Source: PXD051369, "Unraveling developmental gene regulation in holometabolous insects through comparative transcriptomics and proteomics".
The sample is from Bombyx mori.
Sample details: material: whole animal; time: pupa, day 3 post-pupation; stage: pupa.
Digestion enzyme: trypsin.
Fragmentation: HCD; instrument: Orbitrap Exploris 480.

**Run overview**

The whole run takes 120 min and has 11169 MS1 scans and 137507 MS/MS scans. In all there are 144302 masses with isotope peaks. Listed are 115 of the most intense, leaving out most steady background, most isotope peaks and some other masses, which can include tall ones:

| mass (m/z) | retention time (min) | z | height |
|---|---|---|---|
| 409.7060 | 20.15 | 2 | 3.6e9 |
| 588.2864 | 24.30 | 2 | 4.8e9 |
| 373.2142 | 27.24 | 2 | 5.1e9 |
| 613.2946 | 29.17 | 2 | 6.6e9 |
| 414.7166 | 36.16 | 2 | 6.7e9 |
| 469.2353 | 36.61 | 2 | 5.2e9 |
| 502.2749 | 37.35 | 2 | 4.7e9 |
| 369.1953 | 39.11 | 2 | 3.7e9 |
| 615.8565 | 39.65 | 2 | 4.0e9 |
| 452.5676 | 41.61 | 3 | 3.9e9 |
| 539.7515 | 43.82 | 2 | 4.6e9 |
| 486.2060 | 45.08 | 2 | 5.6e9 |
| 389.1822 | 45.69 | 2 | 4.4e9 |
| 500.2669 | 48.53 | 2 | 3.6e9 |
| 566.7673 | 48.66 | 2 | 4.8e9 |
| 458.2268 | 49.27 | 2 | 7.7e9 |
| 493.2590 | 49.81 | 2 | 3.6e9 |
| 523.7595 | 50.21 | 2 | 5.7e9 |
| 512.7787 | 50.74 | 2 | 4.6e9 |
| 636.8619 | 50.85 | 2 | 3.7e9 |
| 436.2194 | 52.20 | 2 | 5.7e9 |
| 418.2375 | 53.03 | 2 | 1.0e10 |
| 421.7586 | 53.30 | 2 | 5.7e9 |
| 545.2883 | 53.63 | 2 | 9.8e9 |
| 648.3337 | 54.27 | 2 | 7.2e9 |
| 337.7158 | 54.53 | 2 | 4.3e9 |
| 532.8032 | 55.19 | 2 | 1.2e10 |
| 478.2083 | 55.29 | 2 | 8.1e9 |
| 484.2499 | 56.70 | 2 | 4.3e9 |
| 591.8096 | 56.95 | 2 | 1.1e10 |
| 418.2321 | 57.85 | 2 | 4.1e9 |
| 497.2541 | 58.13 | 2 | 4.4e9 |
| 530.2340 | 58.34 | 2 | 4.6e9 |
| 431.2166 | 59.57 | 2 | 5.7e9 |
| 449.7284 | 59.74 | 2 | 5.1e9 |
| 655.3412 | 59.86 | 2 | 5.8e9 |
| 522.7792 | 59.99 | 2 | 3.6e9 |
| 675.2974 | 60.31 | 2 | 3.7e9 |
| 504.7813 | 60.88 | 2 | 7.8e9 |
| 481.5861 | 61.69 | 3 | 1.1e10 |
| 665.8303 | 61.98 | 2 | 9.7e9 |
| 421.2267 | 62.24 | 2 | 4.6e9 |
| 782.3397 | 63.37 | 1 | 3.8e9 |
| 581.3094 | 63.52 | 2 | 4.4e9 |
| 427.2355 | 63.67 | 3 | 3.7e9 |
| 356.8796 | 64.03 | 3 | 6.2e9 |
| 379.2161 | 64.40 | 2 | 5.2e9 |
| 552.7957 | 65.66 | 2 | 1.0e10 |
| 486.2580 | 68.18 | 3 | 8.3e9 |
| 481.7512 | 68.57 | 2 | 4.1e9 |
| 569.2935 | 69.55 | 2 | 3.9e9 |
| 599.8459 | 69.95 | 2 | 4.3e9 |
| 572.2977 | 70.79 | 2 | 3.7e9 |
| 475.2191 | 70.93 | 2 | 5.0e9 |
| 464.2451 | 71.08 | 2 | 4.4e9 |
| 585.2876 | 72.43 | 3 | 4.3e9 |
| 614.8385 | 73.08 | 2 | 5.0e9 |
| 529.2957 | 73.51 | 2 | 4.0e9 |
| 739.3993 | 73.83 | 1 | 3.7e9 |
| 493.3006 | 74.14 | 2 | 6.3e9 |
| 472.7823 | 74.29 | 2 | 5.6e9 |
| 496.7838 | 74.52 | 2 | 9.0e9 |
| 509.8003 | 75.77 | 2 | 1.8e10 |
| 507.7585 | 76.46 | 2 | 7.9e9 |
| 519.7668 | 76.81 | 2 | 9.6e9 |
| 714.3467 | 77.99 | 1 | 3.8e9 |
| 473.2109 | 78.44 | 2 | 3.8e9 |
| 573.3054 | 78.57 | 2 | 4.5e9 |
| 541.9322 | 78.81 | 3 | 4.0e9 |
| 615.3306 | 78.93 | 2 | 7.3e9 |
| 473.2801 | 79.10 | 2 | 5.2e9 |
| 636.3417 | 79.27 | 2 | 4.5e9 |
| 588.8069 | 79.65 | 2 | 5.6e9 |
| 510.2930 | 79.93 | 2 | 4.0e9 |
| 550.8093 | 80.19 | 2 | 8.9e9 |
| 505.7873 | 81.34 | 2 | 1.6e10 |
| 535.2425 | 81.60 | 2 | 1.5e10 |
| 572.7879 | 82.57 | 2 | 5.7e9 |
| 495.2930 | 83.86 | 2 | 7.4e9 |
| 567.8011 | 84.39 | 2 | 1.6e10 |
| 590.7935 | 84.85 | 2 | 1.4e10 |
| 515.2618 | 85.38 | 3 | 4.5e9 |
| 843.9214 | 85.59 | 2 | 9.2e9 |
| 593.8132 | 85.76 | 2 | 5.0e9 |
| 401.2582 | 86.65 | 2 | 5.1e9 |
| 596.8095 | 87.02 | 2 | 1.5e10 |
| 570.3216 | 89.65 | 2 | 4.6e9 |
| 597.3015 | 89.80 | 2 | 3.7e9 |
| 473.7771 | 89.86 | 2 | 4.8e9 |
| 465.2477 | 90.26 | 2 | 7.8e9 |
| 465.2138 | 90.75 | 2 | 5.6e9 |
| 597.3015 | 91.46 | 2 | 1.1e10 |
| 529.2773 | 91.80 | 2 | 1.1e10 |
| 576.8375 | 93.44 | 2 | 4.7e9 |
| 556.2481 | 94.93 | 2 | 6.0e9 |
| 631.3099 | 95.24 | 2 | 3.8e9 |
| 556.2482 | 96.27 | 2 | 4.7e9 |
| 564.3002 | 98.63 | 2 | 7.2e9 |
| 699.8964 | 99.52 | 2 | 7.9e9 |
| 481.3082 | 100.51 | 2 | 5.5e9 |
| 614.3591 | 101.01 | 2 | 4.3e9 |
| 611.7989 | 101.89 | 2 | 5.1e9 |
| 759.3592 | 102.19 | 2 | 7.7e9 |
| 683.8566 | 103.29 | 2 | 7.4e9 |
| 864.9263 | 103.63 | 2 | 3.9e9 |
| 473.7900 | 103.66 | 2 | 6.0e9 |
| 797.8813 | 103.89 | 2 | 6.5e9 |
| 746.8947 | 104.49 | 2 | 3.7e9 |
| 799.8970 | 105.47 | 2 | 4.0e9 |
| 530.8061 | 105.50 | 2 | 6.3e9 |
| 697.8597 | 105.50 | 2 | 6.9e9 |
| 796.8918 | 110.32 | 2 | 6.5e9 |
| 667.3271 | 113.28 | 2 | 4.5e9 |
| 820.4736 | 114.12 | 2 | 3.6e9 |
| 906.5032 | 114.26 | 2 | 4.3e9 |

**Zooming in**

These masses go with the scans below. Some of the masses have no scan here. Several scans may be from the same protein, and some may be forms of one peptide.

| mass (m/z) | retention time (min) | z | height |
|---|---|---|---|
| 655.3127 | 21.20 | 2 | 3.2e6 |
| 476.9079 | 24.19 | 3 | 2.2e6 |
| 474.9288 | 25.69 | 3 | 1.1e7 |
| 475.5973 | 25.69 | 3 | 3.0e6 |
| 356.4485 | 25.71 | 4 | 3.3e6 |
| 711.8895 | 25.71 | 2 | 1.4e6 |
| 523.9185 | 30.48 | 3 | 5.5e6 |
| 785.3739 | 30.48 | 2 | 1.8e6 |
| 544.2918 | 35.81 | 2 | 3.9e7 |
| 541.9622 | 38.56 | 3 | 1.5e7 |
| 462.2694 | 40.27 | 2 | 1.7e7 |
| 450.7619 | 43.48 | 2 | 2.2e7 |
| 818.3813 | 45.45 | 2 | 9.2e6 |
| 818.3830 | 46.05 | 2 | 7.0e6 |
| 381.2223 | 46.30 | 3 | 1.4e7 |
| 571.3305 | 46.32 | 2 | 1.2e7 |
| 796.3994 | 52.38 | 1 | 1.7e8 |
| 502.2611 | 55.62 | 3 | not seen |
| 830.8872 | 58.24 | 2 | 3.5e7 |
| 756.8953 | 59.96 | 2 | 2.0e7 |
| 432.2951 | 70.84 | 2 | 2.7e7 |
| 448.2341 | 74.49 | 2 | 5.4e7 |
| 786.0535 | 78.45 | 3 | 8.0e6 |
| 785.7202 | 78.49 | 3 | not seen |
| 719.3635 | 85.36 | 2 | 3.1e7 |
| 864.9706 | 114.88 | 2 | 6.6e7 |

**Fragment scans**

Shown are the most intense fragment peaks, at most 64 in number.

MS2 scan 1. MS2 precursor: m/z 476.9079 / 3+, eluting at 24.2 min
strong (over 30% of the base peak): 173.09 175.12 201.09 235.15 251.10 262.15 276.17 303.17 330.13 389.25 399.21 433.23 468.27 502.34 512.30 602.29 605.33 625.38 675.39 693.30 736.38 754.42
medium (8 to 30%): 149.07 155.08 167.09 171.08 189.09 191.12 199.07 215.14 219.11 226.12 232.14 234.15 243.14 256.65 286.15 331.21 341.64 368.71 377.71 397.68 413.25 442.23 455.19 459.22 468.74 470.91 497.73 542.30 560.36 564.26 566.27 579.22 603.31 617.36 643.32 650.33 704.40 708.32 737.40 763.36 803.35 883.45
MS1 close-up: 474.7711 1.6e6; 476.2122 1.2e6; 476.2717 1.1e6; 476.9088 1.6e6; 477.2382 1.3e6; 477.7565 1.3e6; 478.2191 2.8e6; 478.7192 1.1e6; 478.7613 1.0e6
Putative peptide: ESEHNKSDIITR
P(correct): 99%
Protein: Nesprin-1 (A0A8R2LZD3)
Assignments:
175.12	y(1) +R
276.17	y(2) +T
389.25	y(3) +I
502.34	y(4) +I
617.36	y(5) +D
704.40	y(6) +S
542.30	y(9)++ +HNK
199.07	b(2)-H2O
579.22	b(5)-H2O
397.68	b(7)-H2O++
455.19	b(8)-H2O++
189.09	a(2)
470.91	precursor-H2O+++

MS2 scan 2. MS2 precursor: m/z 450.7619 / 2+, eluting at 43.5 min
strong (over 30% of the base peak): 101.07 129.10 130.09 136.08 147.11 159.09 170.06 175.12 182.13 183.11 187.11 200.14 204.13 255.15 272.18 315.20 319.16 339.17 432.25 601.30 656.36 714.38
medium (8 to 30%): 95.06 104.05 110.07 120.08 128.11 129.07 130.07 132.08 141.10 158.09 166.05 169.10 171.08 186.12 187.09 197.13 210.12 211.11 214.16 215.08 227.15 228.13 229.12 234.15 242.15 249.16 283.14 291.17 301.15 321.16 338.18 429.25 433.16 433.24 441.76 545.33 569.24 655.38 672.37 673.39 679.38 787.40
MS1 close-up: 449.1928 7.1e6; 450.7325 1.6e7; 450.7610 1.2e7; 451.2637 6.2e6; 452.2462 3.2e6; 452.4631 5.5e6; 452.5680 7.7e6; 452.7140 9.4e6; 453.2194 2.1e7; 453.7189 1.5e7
Putative peptide: QVQIIDGK
P(correct): 99%
Protein: Nesprin-1 (A0A8R2LZD3)
Assignments:
147.11	y(1) +K
204.13	y(2) +G
319.16	y(3) +D
432.25	y(4) +I
545.33	y(5) +I
673.39	y(6) +Q
228.13	b(2) +QV
129.10	y(1)-H2O
130.09	y(1)-NH3
186.12	y(2)-H2O
187.11	y(2)-NH3
301.15	y(3)-H2O
655.38	y(6)-H2O
656.36	y(6)-NH3
210.12	b(2)-H2O
211.11	b(2)-NH3
338.18	b(3)-H2O
339.17	b(3)-NH3
679.38	b(6)-H2O
101.07	a(1)
200.14	a(2)
441.76	precursor-H2O++
214.16	internal QI-CO
229.12	internal ID
242.15	internal QI
Looks chimeric with: WIGDNPAK (2+, m/z 450.73): y(3) 315.20, y(4) 429.25, y(6) 601.30, y(7) 714.38

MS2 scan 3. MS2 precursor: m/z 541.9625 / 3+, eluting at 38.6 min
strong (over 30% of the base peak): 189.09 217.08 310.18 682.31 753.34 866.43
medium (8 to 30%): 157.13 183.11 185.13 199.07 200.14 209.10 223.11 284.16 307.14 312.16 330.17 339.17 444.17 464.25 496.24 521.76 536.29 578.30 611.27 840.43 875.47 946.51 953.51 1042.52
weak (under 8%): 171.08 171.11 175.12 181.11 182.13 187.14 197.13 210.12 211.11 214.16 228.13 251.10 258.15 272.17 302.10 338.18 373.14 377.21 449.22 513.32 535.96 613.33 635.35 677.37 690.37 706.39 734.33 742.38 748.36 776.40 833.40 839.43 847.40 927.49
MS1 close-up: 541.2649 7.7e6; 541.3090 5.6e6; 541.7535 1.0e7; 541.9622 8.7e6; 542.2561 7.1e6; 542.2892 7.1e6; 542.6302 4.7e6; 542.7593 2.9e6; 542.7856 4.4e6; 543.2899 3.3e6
Against scan 2, the neutral mass is about 723.36 Da heavier. The peaks in common include that scan's b(2). Shifted by that mass: scan 2's y(2) to 927.49 (y(8) here), y(3) to 1042.52 (y(9) here).
Putative peptide: QVQIIDGKEHVTEK
P(correct): 99%
Protein: Nesprin-1 (A0A8R2LZD3)
Assignments:
377.21	y(3) +TEK
613.33	y(5) +HV
742.38	y(6) +E
927.49	y(8) +GK
464.25	y(8)++
1042.52	y(9) +D
521.76	y(9)++
578.30	y(10)++ +I
228.13	b(2) +QV
258.15	y(2)-H2O
690.37	y(12)-NH3++
210.12	b(2)-H2O
211.11	b(2)-NH3
338.18	b(3)-H2O
339.17	b(3)-NH3
200.14	a(2)
535.96	precursor-H2O+++
536.29	precursor-NH3+++

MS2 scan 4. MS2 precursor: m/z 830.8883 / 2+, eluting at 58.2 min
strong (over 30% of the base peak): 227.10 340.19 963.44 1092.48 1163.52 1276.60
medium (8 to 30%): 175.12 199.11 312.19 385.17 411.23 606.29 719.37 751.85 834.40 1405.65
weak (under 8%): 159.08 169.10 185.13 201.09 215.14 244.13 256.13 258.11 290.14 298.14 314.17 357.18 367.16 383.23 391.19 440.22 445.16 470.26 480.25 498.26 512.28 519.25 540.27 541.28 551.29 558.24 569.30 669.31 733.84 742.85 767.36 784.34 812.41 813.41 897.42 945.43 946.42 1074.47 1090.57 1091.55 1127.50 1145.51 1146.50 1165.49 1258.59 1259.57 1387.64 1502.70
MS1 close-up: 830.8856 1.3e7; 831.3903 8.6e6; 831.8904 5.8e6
Putative peptide: SAPEIAEEDISQTDR
P(correct): 99%
Protein: Nesprin-1 (A0A8R2LZD3)
Assignments:
175.12	y(1) +R
290.14	y(2) +D
391.19	y(3) +T
519.25	y(4) +Q
606.29	y(5) +S
719.37	y(6) +I
834.40	y(7) +D
963.44	y(8) +E
1092.48	y(9) +E
1163.52	y(10) +A
1276.60	y(11) +I
1405.65	y(12) +E
1502.70	y(13) +P
751.85	y(13)++
159.08	b(2) +SA
256.13	b(3) +P
385.17	b(4) +E
498.26	b(5) +I
945.43	y(8)-H2O
1074.47	y(9)-H2O
1145.51	y(10)-H2O
1146.50	y(10)-NH3
1258.59	y(11)-H2O
1259.57	y(11)-NH3
1387.64	y(12)-H2O
742.85	y(13)-H2O++
367.16	b(4)-H2O
480.25	b(5)-H2O
551.29	b(6)-H2O
357.18	a(4)
470.26	a(5)
169.10	internal AP
185.13	internal IA
199.11	internal PE-CO
201.09	internal AE
227.10	internal PE
298.14	internal APE
314.17	internal EIA
340.19	internal PEI
411.23	internal APEI
445.16	internal AEED
540.27	internal PEIAE
669.31	internal PEIAEE

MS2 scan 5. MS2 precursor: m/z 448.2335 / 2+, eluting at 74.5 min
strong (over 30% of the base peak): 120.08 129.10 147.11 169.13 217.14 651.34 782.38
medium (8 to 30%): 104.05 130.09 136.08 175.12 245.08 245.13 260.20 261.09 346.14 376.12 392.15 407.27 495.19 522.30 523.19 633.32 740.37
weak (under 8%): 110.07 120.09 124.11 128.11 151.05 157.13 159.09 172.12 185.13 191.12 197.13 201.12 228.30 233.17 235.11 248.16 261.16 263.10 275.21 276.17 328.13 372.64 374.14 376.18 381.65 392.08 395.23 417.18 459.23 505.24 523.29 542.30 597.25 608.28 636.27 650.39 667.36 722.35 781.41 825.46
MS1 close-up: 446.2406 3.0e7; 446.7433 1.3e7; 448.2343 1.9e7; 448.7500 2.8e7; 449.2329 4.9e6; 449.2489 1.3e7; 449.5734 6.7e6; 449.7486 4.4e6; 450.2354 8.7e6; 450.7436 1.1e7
Putative peptide: LMEDFIK
P(correct): 98%
Protein: Nesprin-1 (A0A8R2LZD3)
Assignments:
147.11	y(1) +K
260.20	y(2) +I
407.27	y(3) +F
522.30	y(4) +D
651.34	y(5) +E
782.38	y(6) +M
245.13	b(2) +LM
636.27	b(5) +EDF
129.10	y(1)-H2O
130.09	y(1)-NH3
633.32	y(5)-H2O
217.14	a(2)
608.28	a(5)
233.17	internal FI-CO
235.11	internal DF-CO
245.08	internal ED
261.09	internal ME
261.16	internal FI
263.10	internal DF
374.14	internal EDF-H2O
376.12	internal MED
392.15	internal EDF
523.19	internal MEDF
104.05	imm M
120.08	imm F

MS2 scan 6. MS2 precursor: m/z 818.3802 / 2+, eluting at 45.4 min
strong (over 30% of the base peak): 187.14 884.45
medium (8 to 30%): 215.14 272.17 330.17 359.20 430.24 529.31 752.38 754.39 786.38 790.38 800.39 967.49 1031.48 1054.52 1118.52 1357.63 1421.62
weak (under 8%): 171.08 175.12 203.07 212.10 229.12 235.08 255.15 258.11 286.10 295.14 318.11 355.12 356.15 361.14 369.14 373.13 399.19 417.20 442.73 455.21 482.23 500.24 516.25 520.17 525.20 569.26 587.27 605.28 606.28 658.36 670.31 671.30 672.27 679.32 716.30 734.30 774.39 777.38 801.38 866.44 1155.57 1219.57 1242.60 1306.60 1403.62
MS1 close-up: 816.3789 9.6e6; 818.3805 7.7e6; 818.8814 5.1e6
Putative peptide: TIDSTSM[Oxidation]PEEVASPR
P(correct): 99%
Protein: Nesprin-1 (A0A8R2LZD3)
Assignments:
175.12	y(1) +R
272.17	y(2) +P
359.20	y(3) +S
430.24	y(4) +A
529.31	y(5) +V
658.36	y(6) +E
884.45	y(8) +PE
442.73	y(8)++
1031.48	y(9) +M[Oxidation]
516.25	y(9)++
1118.52	y(10) +S
1219.57	y(11) +T
1306.60	y(12) +S
1421.62	y(13) +D
215.14	b(2) +TI
330.17	b(3) +D
417.20	b(4) +S
605.28	b(6) +TS
255.15	y(2)-NH3
866.44	y(8)-H2O
967.49	y(9)-CH4SO
1054.52	y(10)-CH4SO
1155.57	y(11)-CH4SO
1242.60	y(12)-CH4SO
1357.63	y(13)-CH4SO
1403.62	y(13)-H2O
399.19	b(4)-H2O
500.24	b(5)-H2O
587.27	b(6)-H2O
187.14	a(2)
786.38	precursor-CH4SO++
203.07	internal DS
229.12	internal ID
235.08	internal SM[Oxidation]
356.15	internal PEE
455.21	internal PEEV

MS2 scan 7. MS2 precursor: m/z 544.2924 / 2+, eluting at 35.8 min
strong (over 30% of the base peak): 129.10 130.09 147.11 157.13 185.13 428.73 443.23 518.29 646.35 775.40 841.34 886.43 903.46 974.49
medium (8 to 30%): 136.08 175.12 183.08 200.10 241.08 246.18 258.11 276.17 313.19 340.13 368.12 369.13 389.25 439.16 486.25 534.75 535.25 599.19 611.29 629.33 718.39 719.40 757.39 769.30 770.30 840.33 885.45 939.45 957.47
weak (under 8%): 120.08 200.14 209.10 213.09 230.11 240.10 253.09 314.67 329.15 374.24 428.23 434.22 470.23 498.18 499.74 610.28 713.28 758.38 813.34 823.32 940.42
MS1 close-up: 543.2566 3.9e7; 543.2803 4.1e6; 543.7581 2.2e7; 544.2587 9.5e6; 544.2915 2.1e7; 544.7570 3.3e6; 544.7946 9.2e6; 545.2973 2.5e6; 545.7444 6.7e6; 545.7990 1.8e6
Putative peptide: IAQEQELTR
P(correct): 99%
Protein: Nesprin-1 (A0A8R2LZD3)
Assignments:
175.12	y(1) +R
276.17	y(2) +T
389.25	y(3) +L
518.29	y(4) +E
646.35	y(5) +Q
775.40	y(6) +E
903.46	y(7) +Q
974.49	y(8) +A
185.13	b(2) +IA
313.19	b(3) +Q
629.33	y(5)-NH3
314.67	y(5)-H2O++
757.39	y(6)-H2O
885.45	y(7)-H2O
886.43	y(7)-NH3
443.23	y(7)-H2O++
957.47	y(8)-NH3
157.13	a(2)
200.10	internal AQ
230.11	internal QE-CO
240.10	internal QE-H2O
258.11	internal QE
329.15	internal AQE

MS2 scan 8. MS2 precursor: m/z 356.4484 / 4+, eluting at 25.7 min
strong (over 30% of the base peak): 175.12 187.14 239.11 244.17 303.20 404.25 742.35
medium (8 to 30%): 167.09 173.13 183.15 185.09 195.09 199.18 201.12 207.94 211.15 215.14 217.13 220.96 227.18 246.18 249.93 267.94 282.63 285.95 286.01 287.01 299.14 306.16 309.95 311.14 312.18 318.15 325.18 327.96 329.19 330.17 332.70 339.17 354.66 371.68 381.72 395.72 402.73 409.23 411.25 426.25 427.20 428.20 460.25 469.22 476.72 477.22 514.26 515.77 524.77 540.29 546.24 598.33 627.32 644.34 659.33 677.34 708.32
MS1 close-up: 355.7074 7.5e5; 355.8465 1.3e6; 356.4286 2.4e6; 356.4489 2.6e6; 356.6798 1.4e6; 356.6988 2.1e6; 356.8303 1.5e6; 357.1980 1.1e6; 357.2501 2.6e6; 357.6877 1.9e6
Putative peptide: ITHTHSLQTTGVK
P(correct): 99%
Protein: Nesprin-1 (A0A8R2LZD3)
Assignments:
246.18	y(2) +VK
303.20	y(3) +G
404.25	y(4) +T
215.14	b(2) +IT
677.34	b(6)
339.17	b(6)++
395.72	b(7)++ +L
659.33	b(6)-H2O
330.17	b(6)-H2O++
187.14	a(2)

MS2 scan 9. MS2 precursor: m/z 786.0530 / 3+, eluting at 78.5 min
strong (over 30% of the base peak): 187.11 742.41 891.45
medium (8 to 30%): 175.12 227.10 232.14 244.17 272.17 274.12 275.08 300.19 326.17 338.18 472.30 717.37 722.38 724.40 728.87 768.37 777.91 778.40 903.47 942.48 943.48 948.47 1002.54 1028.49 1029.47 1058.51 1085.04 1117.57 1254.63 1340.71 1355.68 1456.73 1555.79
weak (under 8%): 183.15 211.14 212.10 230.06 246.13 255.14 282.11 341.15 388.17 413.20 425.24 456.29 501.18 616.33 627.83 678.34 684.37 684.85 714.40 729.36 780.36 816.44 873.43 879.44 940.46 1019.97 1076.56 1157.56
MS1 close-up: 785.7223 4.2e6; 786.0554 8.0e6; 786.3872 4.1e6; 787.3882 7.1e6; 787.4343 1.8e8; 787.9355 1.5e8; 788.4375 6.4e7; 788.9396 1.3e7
Putative peptide: SVIC[Carbamidomethyl]NPEVTTHDVSVTC[Carbamidomethyl]ALPR picked at isotope +1
P(correct): 99%
Protein: Nesprin-1 (A0A8R2LZD3)
Assignments:
175.12	y(1) +R
272.17	y(2) +P
456.29	y(4) +AL
616.33	y(5) +C[Carbamidomethyl]
717.37	y(6) +T
816.44	y(7) +V
903.47	y(8) +S
1002.54	y(9) +V
1117.57	y(10) +D
1254.63	y(11) +H
627.83	y(11)++
1355.68	y(12) +T
678.34	y(12)++
1456.73	y(13) +T
728.87	y(13)++
1555.79	y(14) +V
778.40	y(14)++
891.45	y(16)++ +PE
948.47	y(17)++ +N
1028.49	y(18)++ +C[Carbamidomethyl]
1085.04	y(19)++ +I
187.11	b(2) +SV
300.19	b(3) +I
255.14	y(2)-NH3
1019.97	y(18)-NH3++
183.15	internal LP-CO
211.14	internal LP
212.10	internal NP
227.10	internal PE
246.13	internal IC[Carbamidomethyl]-CO
274.12	internal IC[Carbamidomethyl]
275.08	internal C[Carbamidomethyl]N
326.17	internal PEV
341.15	internal NPE
388.17	internal IC[Carbamidomethyl]N
501.18	internal C[Carbamidomethyl]NPE

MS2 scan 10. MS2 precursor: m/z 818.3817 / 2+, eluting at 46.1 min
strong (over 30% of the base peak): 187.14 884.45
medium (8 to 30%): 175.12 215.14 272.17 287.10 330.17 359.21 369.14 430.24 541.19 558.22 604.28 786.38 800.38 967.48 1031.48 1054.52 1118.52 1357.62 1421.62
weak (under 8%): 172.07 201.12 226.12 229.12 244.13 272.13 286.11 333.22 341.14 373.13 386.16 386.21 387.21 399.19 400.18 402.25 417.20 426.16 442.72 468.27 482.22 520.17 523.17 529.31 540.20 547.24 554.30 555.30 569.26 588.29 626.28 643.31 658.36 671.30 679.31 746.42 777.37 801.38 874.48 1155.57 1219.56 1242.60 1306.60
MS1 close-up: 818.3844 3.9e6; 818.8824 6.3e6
The same precursor as scan 6. The peaks in common include scan 6's y(6), y(8), y(8)++, y(9), y(10), y(11), y(12) and y(13).
Putative peptide: TIDSTSM[Oxidation]PEEVASPR
P(correct): 99%
Protein: Nesprin-1 (A0A8R2LZD3)
Assignments:
175.12	y(1) +R
272.17	y(2) +P
359.21	y(3) +S
430.24	y(4) +A
529.31	y(5) +V
658.36	y(6) +E
884.45	y(8) +PE
442.72	y(8)++
1031.48	y(9) +M[Oxidation]
1118.52	y(10) +S
1219.56	y(11) +T
1306.60	y(12) +S
1421.62	y(13) +D
215.14	b(2) +TI
330.17	b(3) +D
417.20	b(4) +S
967.48	y(9)-CH4SO
1054.52	y(10)-CH4SO
1155.57	y(11)-CH4SO
1242.60	y(12)-CH4SO
1357.62	y(13)-CH4SO
399.19	b(4)-H2O
187.14	a(2)
786.38	precursor-CH4SO++
201.12	internal ID-CO
229.12	internal ID

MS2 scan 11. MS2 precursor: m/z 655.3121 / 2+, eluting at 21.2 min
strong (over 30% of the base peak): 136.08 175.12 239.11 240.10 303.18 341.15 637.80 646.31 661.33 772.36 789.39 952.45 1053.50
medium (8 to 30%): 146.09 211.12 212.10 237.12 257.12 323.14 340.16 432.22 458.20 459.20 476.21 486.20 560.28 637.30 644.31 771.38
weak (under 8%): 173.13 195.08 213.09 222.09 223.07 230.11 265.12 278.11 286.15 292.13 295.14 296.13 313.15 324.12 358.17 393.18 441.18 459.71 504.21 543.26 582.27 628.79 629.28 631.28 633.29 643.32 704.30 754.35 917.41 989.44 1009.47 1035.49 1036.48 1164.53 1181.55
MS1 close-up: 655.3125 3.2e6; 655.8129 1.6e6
Putative peptide: QQTYQTQEQR
P(correct): 99%
Protein: Nesprin-1 (A0A8R2LZD3)
Assignments:
175.12	y(1) +R
303.18	y(2) +Q
432.22	y(3) +E
560.28	y(4) +Q
661.33	y(5) +T
789.39	y(6) +Q
952.45	y(7) +Y
1053.50	y(8) +T
1181.55	y(9) +Q
257.12	b(2) +QQ
358.17	b(3) +T
286.15	y(2)-NH3
543.26	y(4)-NH3
643.32	y(5)-H2O
644.31	y(5)-NH3
771.38	y(6)-H2O
772.36	y(6)-NH3
1035.49	y(8)-H2O
1164.53	y(9)-NH3
582.27	y(9)-H2O++
239.11	b(2)-H2O
240.10	b(2)-NH3
340.16	b(3)-H2O
341.15	b(3)-NH3
504.21	b(4)-NH3
631.28	b(5)-H2O
989.44	b(8)-H2O
646.31	precursor-H2O++
212.10	internal QT-H2O
230.11	internal QT
237.12	internal TY-CO
265.12	internal TY
292.13	internal YQ
393.18	internal QTY
136.08	imm Y

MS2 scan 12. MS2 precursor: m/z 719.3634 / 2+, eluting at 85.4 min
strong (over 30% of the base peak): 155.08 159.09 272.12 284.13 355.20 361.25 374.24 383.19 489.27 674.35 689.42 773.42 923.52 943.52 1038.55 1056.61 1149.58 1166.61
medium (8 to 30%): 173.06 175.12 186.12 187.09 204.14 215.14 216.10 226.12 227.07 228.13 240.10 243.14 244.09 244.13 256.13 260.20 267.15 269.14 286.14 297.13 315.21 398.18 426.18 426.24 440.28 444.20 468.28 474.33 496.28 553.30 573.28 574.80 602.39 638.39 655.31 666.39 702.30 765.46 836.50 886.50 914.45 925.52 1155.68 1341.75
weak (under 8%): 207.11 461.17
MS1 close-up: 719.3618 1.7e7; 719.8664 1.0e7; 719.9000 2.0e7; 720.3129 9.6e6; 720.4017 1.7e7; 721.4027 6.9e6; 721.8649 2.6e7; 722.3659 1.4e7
Putative peptide: DGVQDSFSQITLK
P(correct): 99%
Protein: Nesprin-1 (A0A8R2LZD3)
Assignments:
260.20	y(2) +LK
361.25	y(3) +T
474.33	y(4) +I
602.39	y(5) +Q
689.42	y(6) +S
836.50	y(7) +F
923.52	y(8) +S
1038.55	y(9) +D
1166.61	y(10) +Q
173.06	b(2) +DG
272.12	b(3) +V
1149.58	y(10)-NH3
574.80	y(10)-H2O++
244.13	a(3)

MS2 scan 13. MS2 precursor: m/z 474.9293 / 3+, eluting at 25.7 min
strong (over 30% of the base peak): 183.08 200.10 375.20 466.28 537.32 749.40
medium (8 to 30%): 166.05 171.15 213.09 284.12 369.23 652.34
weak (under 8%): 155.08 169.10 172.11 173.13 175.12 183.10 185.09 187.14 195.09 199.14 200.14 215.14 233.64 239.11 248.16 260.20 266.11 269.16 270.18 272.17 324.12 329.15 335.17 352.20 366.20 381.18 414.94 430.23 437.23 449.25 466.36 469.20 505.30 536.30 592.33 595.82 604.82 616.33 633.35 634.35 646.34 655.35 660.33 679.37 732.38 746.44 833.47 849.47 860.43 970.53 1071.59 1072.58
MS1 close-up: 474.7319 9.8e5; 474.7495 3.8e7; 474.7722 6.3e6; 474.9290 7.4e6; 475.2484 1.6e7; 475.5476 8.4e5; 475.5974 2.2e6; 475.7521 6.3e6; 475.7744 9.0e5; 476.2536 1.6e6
Putative peptide: ITHTHSLQTTGVK
P(correct): 90%
Protein: Nesprin-1 (A0A8R2LZD3)
Assignments:
505.30	y(5)
633.35	y(6) +Q
746.44	y(7) +L
833.47	y(8) +S
970.53	y(9) +H
1071.59	y(10) +T
536.30	y(10)++
604.82	y(11)++ +H
655.35	y(12)++ +T
437.23	y(12)+++
215.14	b(2) +IT
352.20	b(3) +H
616.33	y(6)-NH3
595.82	y(11)-H2O++
646.34	y(12)-H2O++
187.14	a(2)

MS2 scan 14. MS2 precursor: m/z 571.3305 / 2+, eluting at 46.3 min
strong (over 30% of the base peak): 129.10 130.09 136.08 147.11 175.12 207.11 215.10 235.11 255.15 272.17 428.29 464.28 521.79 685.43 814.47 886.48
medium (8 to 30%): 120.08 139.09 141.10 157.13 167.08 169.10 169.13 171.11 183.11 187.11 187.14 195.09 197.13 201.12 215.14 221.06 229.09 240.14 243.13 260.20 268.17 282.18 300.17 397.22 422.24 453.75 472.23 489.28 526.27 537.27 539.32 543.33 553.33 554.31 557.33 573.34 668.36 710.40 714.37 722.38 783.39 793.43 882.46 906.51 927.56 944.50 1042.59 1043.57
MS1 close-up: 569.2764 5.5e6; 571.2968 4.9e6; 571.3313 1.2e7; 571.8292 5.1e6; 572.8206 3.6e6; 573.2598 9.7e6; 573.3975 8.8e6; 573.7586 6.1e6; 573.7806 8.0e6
Putative peptide: VDLEKEPAIK
P(correct): 99%
Protein: Nesprin-1 (A0A8R2LZD3)
Assignments:
147.11	y(1) +K
260.20	y(2) +I
428.29	y(4) +PA
557.33	y(5) +E
685.43	y(6) +K
814.47	y(7) +E
927.56	y(8) +L
464.28	y(8)++
1042.59	y(9) +D
521.79	y(9)++
215.10	b(2) +VD
714.37	b(6)
882.46	b(8) +PA
129.10	y(1)-H2O
130.09	y(1)-NH3
539.32	y(5)-H2O
187.11	a(2)
282.18	internal PAI

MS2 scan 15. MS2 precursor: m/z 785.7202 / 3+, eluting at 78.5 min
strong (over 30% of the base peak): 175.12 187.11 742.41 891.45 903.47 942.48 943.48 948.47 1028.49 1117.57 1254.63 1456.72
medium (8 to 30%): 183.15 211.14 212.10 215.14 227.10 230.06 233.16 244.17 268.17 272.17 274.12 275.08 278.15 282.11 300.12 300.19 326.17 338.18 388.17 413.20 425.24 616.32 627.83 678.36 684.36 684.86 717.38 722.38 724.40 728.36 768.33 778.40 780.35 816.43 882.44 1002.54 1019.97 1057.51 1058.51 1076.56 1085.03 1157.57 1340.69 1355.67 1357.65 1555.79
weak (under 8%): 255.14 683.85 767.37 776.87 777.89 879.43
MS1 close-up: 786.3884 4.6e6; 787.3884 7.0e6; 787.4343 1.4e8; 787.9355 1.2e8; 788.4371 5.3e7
Putative peptide: SVIC[Carbamidomethyl]NPEVTTHDVSVTC[Carbamidomethyl]ALPR
P(correct): 99%
Protein: Nesprin-1 (A0A8R2LZD3)
Assignments:
175.12	y(1) +R
272.17	y(2) +P
616.32	y(5) +C[Carbamidomethyl]AL
717.38	y(6) +T
903.47	y(8) +SV
1002.54	y(9) +V
1117.57	y(10) +D
1254.63	y(11) +H
627.83	y(11)++
1355.67	y(12) +T
1456.72	y(13) +T
1555.79	y(14) +V
778.40	y(14)++
891.45	y(16)++ +PE
948.47	y(17)++ +N
1028.49	y(18)++ +C[Carbamidomethyl]
1085.03	y(19)++ +I
187.11	b(2) +SV
300.19	b(3) +I
255.14	y(2)-NH3
882.44	y(16)-H2O++
1019.97	y(18)-NH3++
183.15	internal LP-CO
211.14	internal LP
212.10	internal NP
227.10	internal PE
274.12	internal IC[Carbamidomethyl]
275.08	internal C[Carbamidomethyl]N
326.17	internal PEV
388.17	internal IC[Carbamidomethyl]N

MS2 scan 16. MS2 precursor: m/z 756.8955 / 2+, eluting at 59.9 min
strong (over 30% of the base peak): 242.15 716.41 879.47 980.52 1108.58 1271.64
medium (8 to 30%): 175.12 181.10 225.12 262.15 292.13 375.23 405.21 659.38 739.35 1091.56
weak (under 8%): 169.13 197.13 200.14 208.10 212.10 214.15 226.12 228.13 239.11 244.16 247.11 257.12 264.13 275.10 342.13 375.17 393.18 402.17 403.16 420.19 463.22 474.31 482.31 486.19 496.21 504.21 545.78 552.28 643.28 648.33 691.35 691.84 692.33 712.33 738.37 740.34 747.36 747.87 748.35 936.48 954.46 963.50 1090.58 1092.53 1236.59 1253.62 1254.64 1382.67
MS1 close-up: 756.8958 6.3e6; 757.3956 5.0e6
Putative peptide: IQYQTYGGQVISR
P(correct): 99%
Protein: Nesprin-1 (A0A8R2LZD3)
Assignments:
175.12	y(1) +R
262.15	y(2) +S
375.23	y(3) +I
474.31	y(4) +V
659.38	y(6) +GQ
716.41	y(7) +G
879.47	y(8) +Y
980.52	y(9) +T
1108.58	y(10) +Q
1271.64	y(11) +Y
242.15	b(2) +IQ
405.21	b(3) +Y
1090.58	y(10)-H2O
1091.56	y(10)-NH3
1382.67	y(12)-NH3
691.35	y(12)-H2O++
691.84	y(12)-NH3++
225.12	b(2)-NH3
214.15	a(2)
200.14	internal QV-CO
228.13	internal QV
264.13	internal QY-CO
292.13	internal QY
375.17	internal YQT-H2O
393.18	internal YQT
420.19	internal QYQ

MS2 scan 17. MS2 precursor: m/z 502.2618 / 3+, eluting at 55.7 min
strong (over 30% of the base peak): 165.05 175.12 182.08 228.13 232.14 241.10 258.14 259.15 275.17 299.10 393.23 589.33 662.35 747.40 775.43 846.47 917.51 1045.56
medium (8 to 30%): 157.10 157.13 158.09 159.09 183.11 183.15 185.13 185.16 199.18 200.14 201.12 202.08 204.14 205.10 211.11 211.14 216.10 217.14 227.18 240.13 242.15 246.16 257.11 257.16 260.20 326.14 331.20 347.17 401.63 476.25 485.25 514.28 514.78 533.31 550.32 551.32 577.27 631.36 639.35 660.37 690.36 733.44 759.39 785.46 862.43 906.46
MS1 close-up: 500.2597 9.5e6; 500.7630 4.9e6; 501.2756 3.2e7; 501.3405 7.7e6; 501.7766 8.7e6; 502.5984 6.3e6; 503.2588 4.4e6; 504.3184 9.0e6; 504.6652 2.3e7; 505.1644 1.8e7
Putative peptide: INTMQAALEETKR
P(correct): 90%
Protein: Nesprin-1 (A0A8R2LZD3)
Assignments:
175.12	y(1) +R
533.31	y(4) +ETK
662.35	y(5) +E
775.43	y(6) +L
846.47	y(7) +A
917.51	y(8) +A
1045.56	y(9) +Q
228.13	b(2) +IN
158.09	y(1)-NH3
514.28	y(9)-H2O++
514.78	y(9)-NH3++
211.11	b(2)-NH3
200.14	a(2)

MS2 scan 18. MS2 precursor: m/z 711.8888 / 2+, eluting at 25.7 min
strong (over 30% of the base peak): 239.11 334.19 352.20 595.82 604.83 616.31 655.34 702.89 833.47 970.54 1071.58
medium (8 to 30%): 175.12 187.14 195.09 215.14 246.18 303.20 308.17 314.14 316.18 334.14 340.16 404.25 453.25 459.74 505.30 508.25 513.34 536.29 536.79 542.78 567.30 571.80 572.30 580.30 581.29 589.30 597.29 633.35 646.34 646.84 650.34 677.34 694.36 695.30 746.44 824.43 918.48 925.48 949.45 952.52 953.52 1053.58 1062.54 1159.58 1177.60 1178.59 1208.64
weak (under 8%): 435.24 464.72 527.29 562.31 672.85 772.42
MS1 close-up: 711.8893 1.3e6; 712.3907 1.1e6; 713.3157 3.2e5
Same neutral mass as scan 8, in a different charge state and at about the same time. Recurring here: scan 8's b(2), b(6), y(2), y(3) and y(4).
Putative peptide: ITHTHSLQTTGVK
P(correct): 99%
Protein: Nesprin-1 (A0A8R2LZD3)
Assignments:
246.18	y(2) +VK
303.20	y(3) +G
404.25	y(4) +T
505.30	y(5) +T
633.35	y(6) +Q
746.44	y(7) +L
833.47	y(8) +S
970.54	y(9) +H
1071.58	y(10) +T
536.29	y(10)++
1208.64	y(11) +H
604.83	y(11)++
655.34	y(12)++ +T
215.14	b(2) +IT
352.20	b(3) +H
453.25	b(4) +T
677.34	b(6) +HS
918.48	b(8) +LQ
459.74	b(8)++
1177.60	b(11) +TTG
589.30	b(11)++
308.17	y(6)-H2O++
952.52	y(9)-H2O
953.52	y(9)-NH3
1053.58	y(10)-H2O
527.29	y(10)-H2O++
595.82	y(11)-H2O++
646.34	y(12)-H2O++
646.84	y(12)-NH3++
334.19	b(3)-H2O
435.24	b(4)-H2O
572.30	b(5)-H2O
772.42	b(7)-H2O
1159.58	b(11)-H2O
580.30	b(11)-H2O++
187.14	a(2)
702.89	precursor-H2O++
239.11	internal TH
340.16	internal THT

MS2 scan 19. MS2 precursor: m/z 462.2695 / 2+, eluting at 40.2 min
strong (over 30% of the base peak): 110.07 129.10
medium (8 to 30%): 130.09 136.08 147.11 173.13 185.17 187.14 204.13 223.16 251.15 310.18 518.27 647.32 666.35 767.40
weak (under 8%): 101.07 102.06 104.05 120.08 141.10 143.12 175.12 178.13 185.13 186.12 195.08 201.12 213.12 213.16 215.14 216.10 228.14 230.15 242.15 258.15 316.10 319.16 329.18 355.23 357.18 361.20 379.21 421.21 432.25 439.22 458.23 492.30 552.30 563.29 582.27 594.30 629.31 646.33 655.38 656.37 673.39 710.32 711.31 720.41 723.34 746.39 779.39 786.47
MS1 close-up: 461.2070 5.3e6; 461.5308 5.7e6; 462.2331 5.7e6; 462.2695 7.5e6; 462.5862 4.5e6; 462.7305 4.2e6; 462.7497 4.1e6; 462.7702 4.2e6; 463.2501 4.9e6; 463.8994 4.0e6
Putative peptide: HIQIIDGK
P(correct): 99%
Protein: Nesprin-1 (A0A8R2LZD3)
Assignments:
147.11	y(1) +K
204.13	y(2) +G
319.16	y(3) +D
432.25	y(4) +I
673.39	y(6) +QI
786.47	y(7) +I
251.15	b(2) +HI
379.21	b(3) +Q
492.30	b(4) +I
720.41	b(6) +ID
129.10	y(1)-H2O
130.09	y(1)-NH3
186.12	y(2)-H2O
655.38	y(6)-H2O
656.37	y(6)-NH3
361.20	b(3)-H2O
223.16	a(2)
355.23	internal IQI
101.07	imm Q
110.07	imm H

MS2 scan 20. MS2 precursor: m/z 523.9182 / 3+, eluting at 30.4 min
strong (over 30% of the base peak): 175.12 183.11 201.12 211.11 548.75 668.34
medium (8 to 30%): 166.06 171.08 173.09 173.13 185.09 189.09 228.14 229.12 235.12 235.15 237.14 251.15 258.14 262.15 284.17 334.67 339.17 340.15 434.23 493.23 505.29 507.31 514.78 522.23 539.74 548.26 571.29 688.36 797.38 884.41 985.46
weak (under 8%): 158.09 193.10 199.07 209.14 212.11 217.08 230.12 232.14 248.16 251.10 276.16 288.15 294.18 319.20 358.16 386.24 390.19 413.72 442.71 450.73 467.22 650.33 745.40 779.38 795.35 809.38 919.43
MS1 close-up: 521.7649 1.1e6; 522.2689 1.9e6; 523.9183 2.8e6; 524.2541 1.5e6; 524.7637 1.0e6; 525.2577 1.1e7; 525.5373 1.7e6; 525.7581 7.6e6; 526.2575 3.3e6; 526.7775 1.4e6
Putative peptide: EVEVQTSEPHSAEK
P(correct): 99%
Protein: Nesprin-1 (A0A8R2LZD3)
Assignments:
276.16	y(2) +EK
434.23	y(4) +SA
571.29	y(5) +H
668.34	y(6) +P
334.67	y(6)++
797.38	y(7) +E
884.41	y(8) +S
442.71	y(8)++
985.46	y(9) +T
493.23	y(9)++
229.12	b(2) +EV
358.16	b(3) +E
258.14	y(2)-H2O
650.33	y(6)-H2O
390.19	y(7)-H2O++
548.26	y(10)-H2O++
548.75	y(10)-NH3++
211.11	b(2)-H2O
340.15	b(3)-H2O
201.12	a(2)
171.08	internal TS-H2O
189.09	internal TS
199.07	internal SE-H2O
217.08	internal SE
228.14	internal VQ
230.12	internal QT
235.12	internal PH
522.23	internal PHSAE

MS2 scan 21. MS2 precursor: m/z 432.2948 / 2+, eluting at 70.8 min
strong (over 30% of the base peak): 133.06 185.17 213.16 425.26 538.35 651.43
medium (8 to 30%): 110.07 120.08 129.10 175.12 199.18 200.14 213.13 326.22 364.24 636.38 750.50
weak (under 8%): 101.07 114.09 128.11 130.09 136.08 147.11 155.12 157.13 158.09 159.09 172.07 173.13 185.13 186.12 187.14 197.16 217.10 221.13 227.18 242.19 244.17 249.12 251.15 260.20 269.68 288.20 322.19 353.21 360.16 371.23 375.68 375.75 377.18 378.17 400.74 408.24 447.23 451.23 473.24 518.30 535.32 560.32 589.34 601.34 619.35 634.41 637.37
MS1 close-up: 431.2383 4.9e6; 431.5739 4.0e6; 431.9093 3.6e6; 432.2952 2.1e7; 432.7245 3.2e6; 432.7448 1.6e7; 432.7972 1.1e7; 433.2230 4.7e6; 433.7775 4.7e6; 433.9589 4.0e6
Putative peptide: LVLLHLR
P(correct): 95%
Protein: Nesprin-1 (A0A8R2LZD3)
Assignments:
175.12	y(1) +R
288.20	y(2) +L
425.26	y(3) +H
538.35	y(4) +L
269.68	y(4)++
651.43	y(5) +L
750.50	y(6) +V
375.75	y(6)++
213.16	b(2) +LV
158.09	y(1)-NH3
408.24	y(3)-NH3
634.41	y(5)-NH3
185.17	a(2)
199.18	internal LL-CO
227.18	internal LL
251.15	internal LH
364.24	internal LLH
110.07	imm H

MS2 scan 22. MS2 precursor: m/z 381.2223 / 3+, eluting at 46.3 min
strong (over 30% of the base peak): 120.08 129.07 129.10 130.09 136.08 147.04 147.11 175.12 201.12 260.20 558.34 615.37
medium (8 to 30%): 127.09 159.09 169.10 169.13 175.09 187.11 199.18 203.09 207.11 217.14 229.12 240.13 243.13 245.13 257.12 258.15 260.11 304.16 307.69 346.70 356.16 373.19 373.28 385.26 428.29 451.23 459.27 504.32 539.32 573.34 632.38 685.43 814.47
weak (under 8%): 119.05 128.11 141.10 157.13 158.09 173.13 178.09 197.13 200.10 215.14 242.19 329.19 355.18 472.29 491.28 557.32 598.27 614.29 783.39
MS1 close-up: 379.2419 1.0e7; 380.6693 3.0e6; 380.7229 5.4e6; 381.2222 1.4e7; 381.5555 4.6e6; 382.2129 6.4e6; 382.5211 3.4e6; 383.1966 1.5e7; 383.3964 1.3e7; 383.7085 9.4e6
Same neutral mass as scan 14, in a different charge state and at about the same time. The peaks in common include scan 14's y(1), y(2), y(4), y(6) and y(7).
Putative peptide: VDLEKEPAIK
P(correct): 99%
Protein: Nesprin-1 (A0A8R2LZD3)
Assignments:
147.11	y(1) +K
260.20	y(2) +I
428.29	y(4) +PA
685.43	y(6) +KE
814.47	y(7) +E
129.10	y(1)-H2O
130.09	y(1)-NH3
242.19	y(2)-H2O
539.32	y(5)-H2O
187.11	a(2)

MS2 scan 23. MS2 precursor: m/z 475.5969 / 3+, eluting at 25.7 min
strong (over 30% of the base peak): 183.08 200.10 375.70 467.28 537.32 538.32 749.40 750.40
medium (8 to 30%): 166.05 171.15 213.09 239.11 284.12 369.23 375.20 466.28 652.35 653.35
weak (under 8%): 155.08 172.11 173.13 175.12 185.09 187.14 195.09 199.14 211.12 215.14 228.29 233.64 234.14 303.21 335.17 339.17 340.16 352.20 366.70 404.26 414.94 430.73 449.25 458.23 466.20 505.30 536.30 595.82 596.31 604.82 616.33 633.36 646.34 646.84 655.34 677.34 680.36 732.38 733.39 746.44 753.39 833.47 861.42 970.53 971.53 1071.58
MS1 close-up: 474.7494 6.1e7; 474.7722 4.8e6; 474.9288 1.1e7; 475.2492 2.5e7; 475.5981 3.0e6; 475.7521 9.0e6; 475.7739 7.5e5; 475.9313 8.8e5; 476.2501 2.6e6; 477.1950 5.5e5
Putative peptide: ITHTHSLQTTGVK picked at isotope +2
P(correct): 90%
Protein: Nesprin-1 (A0A8R2LZD3)
Assignments:
303.21	y(3) +GVK
404.26	y(4) +T
505.30	y(5) +T
633.36	y(6) +Q
746.44	y(7) +L
833.47	y(8) +S
970.53	y(9) +H
1071.58	y(10) +T
536.30	y(10)++
604.82	y(11)++ +H
655.34	y(12)++ +T
215.14	b(2) +IT
352.20	b(3) +H
677.34	b(6) +THS
339.17	b(6)++
616.33	y(6)-NH3
595.82	y(11)-H2O++
596.31	y(11)-NH3++
646.34	y(12)-H2O++
646.84	y(12)-NH3++
187.14	a(2)
971.53	y(9) isotope

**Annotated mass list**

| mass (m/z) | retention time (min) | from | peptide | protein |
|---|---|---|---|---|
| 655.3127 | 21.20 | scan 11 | QQTYQTQEQR | Nesprin-1 (A0A8R2LZD3) |
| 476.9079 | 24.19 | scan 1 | ESEHNKSDIITR | Nesprin-1 (A0A8R2LZD3) |
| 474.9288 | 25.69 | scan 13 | ITHTHSLQTTGVK | Nesprin-1 (A0A8R2LZD3) |
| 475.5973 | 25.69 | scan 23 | ITHTHSLQTTGVK picked at isotope +2 | Nesprin-1 (A0A8R2LZD3) |
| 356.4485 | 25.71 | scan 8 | ITHTHSLQTTGVK | Nesprin-1 (A0A8R2LZD3) |
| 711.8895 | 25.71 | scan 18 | ITHTHSLQTTGVK | Nesprin-1 (A0A8R2LZD3) |
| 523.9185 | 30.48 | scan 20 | EVEVQTSEPHSAEK | Nesprin-1 (A0A8R2LZD3) |
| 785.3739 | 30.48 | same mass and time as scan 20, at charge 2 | EVEVQTSEPHSAEK | Nesprin-1 (A0A8R2LZD3) |
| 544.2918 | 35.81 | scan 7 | IAQEQELTR | Nesprin-1 (A0A8R2LZD3) |
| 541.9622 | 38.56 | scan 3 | QVQIIDGKEHVTEK | Nesprin-1 (A0A8R2LZD3) |
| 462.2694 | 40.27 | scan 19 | HIQIIDGK | Nesprin-1 (A0A8R2LZD3) |
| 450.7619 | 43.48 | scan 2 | QVQIIDGK | Nesprin-1 (A0A8R2LZD3) |
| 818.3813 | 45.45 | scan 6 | TIDSTSM[Oxidation]PEEVASPR | Nesprin-1 (A0A8R2LZD3) |
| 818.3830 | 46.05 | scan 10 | TIDSTSM[Oxidation]PEEVASPR | Nesprin-1 (A0A8R2LZD3) |
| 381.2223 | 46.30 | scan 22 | VDLEKEPAIK | Nesprin-1 (A0A8R2LZD3) |
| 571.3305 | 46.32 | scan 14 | VDLEKEPAIK | Nesprin-1 (A0A8R2LZD3) |
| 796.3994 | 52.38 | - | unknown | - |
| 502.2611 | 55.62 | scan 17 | INTMQAALEETKR | Nesprin-1 (A0A8R2LZD3) |
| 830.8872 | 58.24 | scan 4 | SAPEIAEEDISQTDR | Nesprin-1 (A0A8R2LZD3) |
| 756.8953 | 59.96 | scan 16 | IQYQTYGGQVISR | Nesprin-1 (A0A8R2LZD3) |
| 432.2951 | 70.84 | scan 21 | LVLLHLR | Nesprin-1 (A0A8R2LZD3) |
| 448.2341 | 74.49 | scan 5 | LMEDFIK | Nesprin-1 (A0A8R2LZD3) |
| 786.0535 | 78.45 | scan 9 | SVIC[Carbamidomethyl]NPEVTTHDVSVTC[Carbamidomethyl]ALPR picked at isotope +1 | Nesprin-1 (A0A8R2LZD3) |
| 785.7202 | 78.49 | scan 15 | SVIC[Carbamidomethyl]NPEVTTHDVSVTC[Carbamidomethyl]ALPR | Nesprin-1 (A0A8R2LZD3) |
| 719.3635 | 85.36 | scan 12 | DGVQDSFSQITLK | Nesprin-1 (A0A8R2LZD3) |
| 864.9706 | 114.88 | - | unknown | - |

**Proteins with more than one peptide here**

- Scans 1, 2, 3, 4, 5, 6, 7, 8, 9, 10, 11, 12, 13, 14, 15, 16, 17, 18, 19, 20, 21, 22 and 23: 17 peptides of Nesprin-1 (A0A8R2LZD3). These scans cover residues 11550-11562, 11573-11609, 11618-11627, 11701-11735, 11835-11844, 11851-11863, 11881-11893, 12065-12080, 12082-12093, 12177-12184, 12207-12219 and 12228-12241 of its 16957 residues.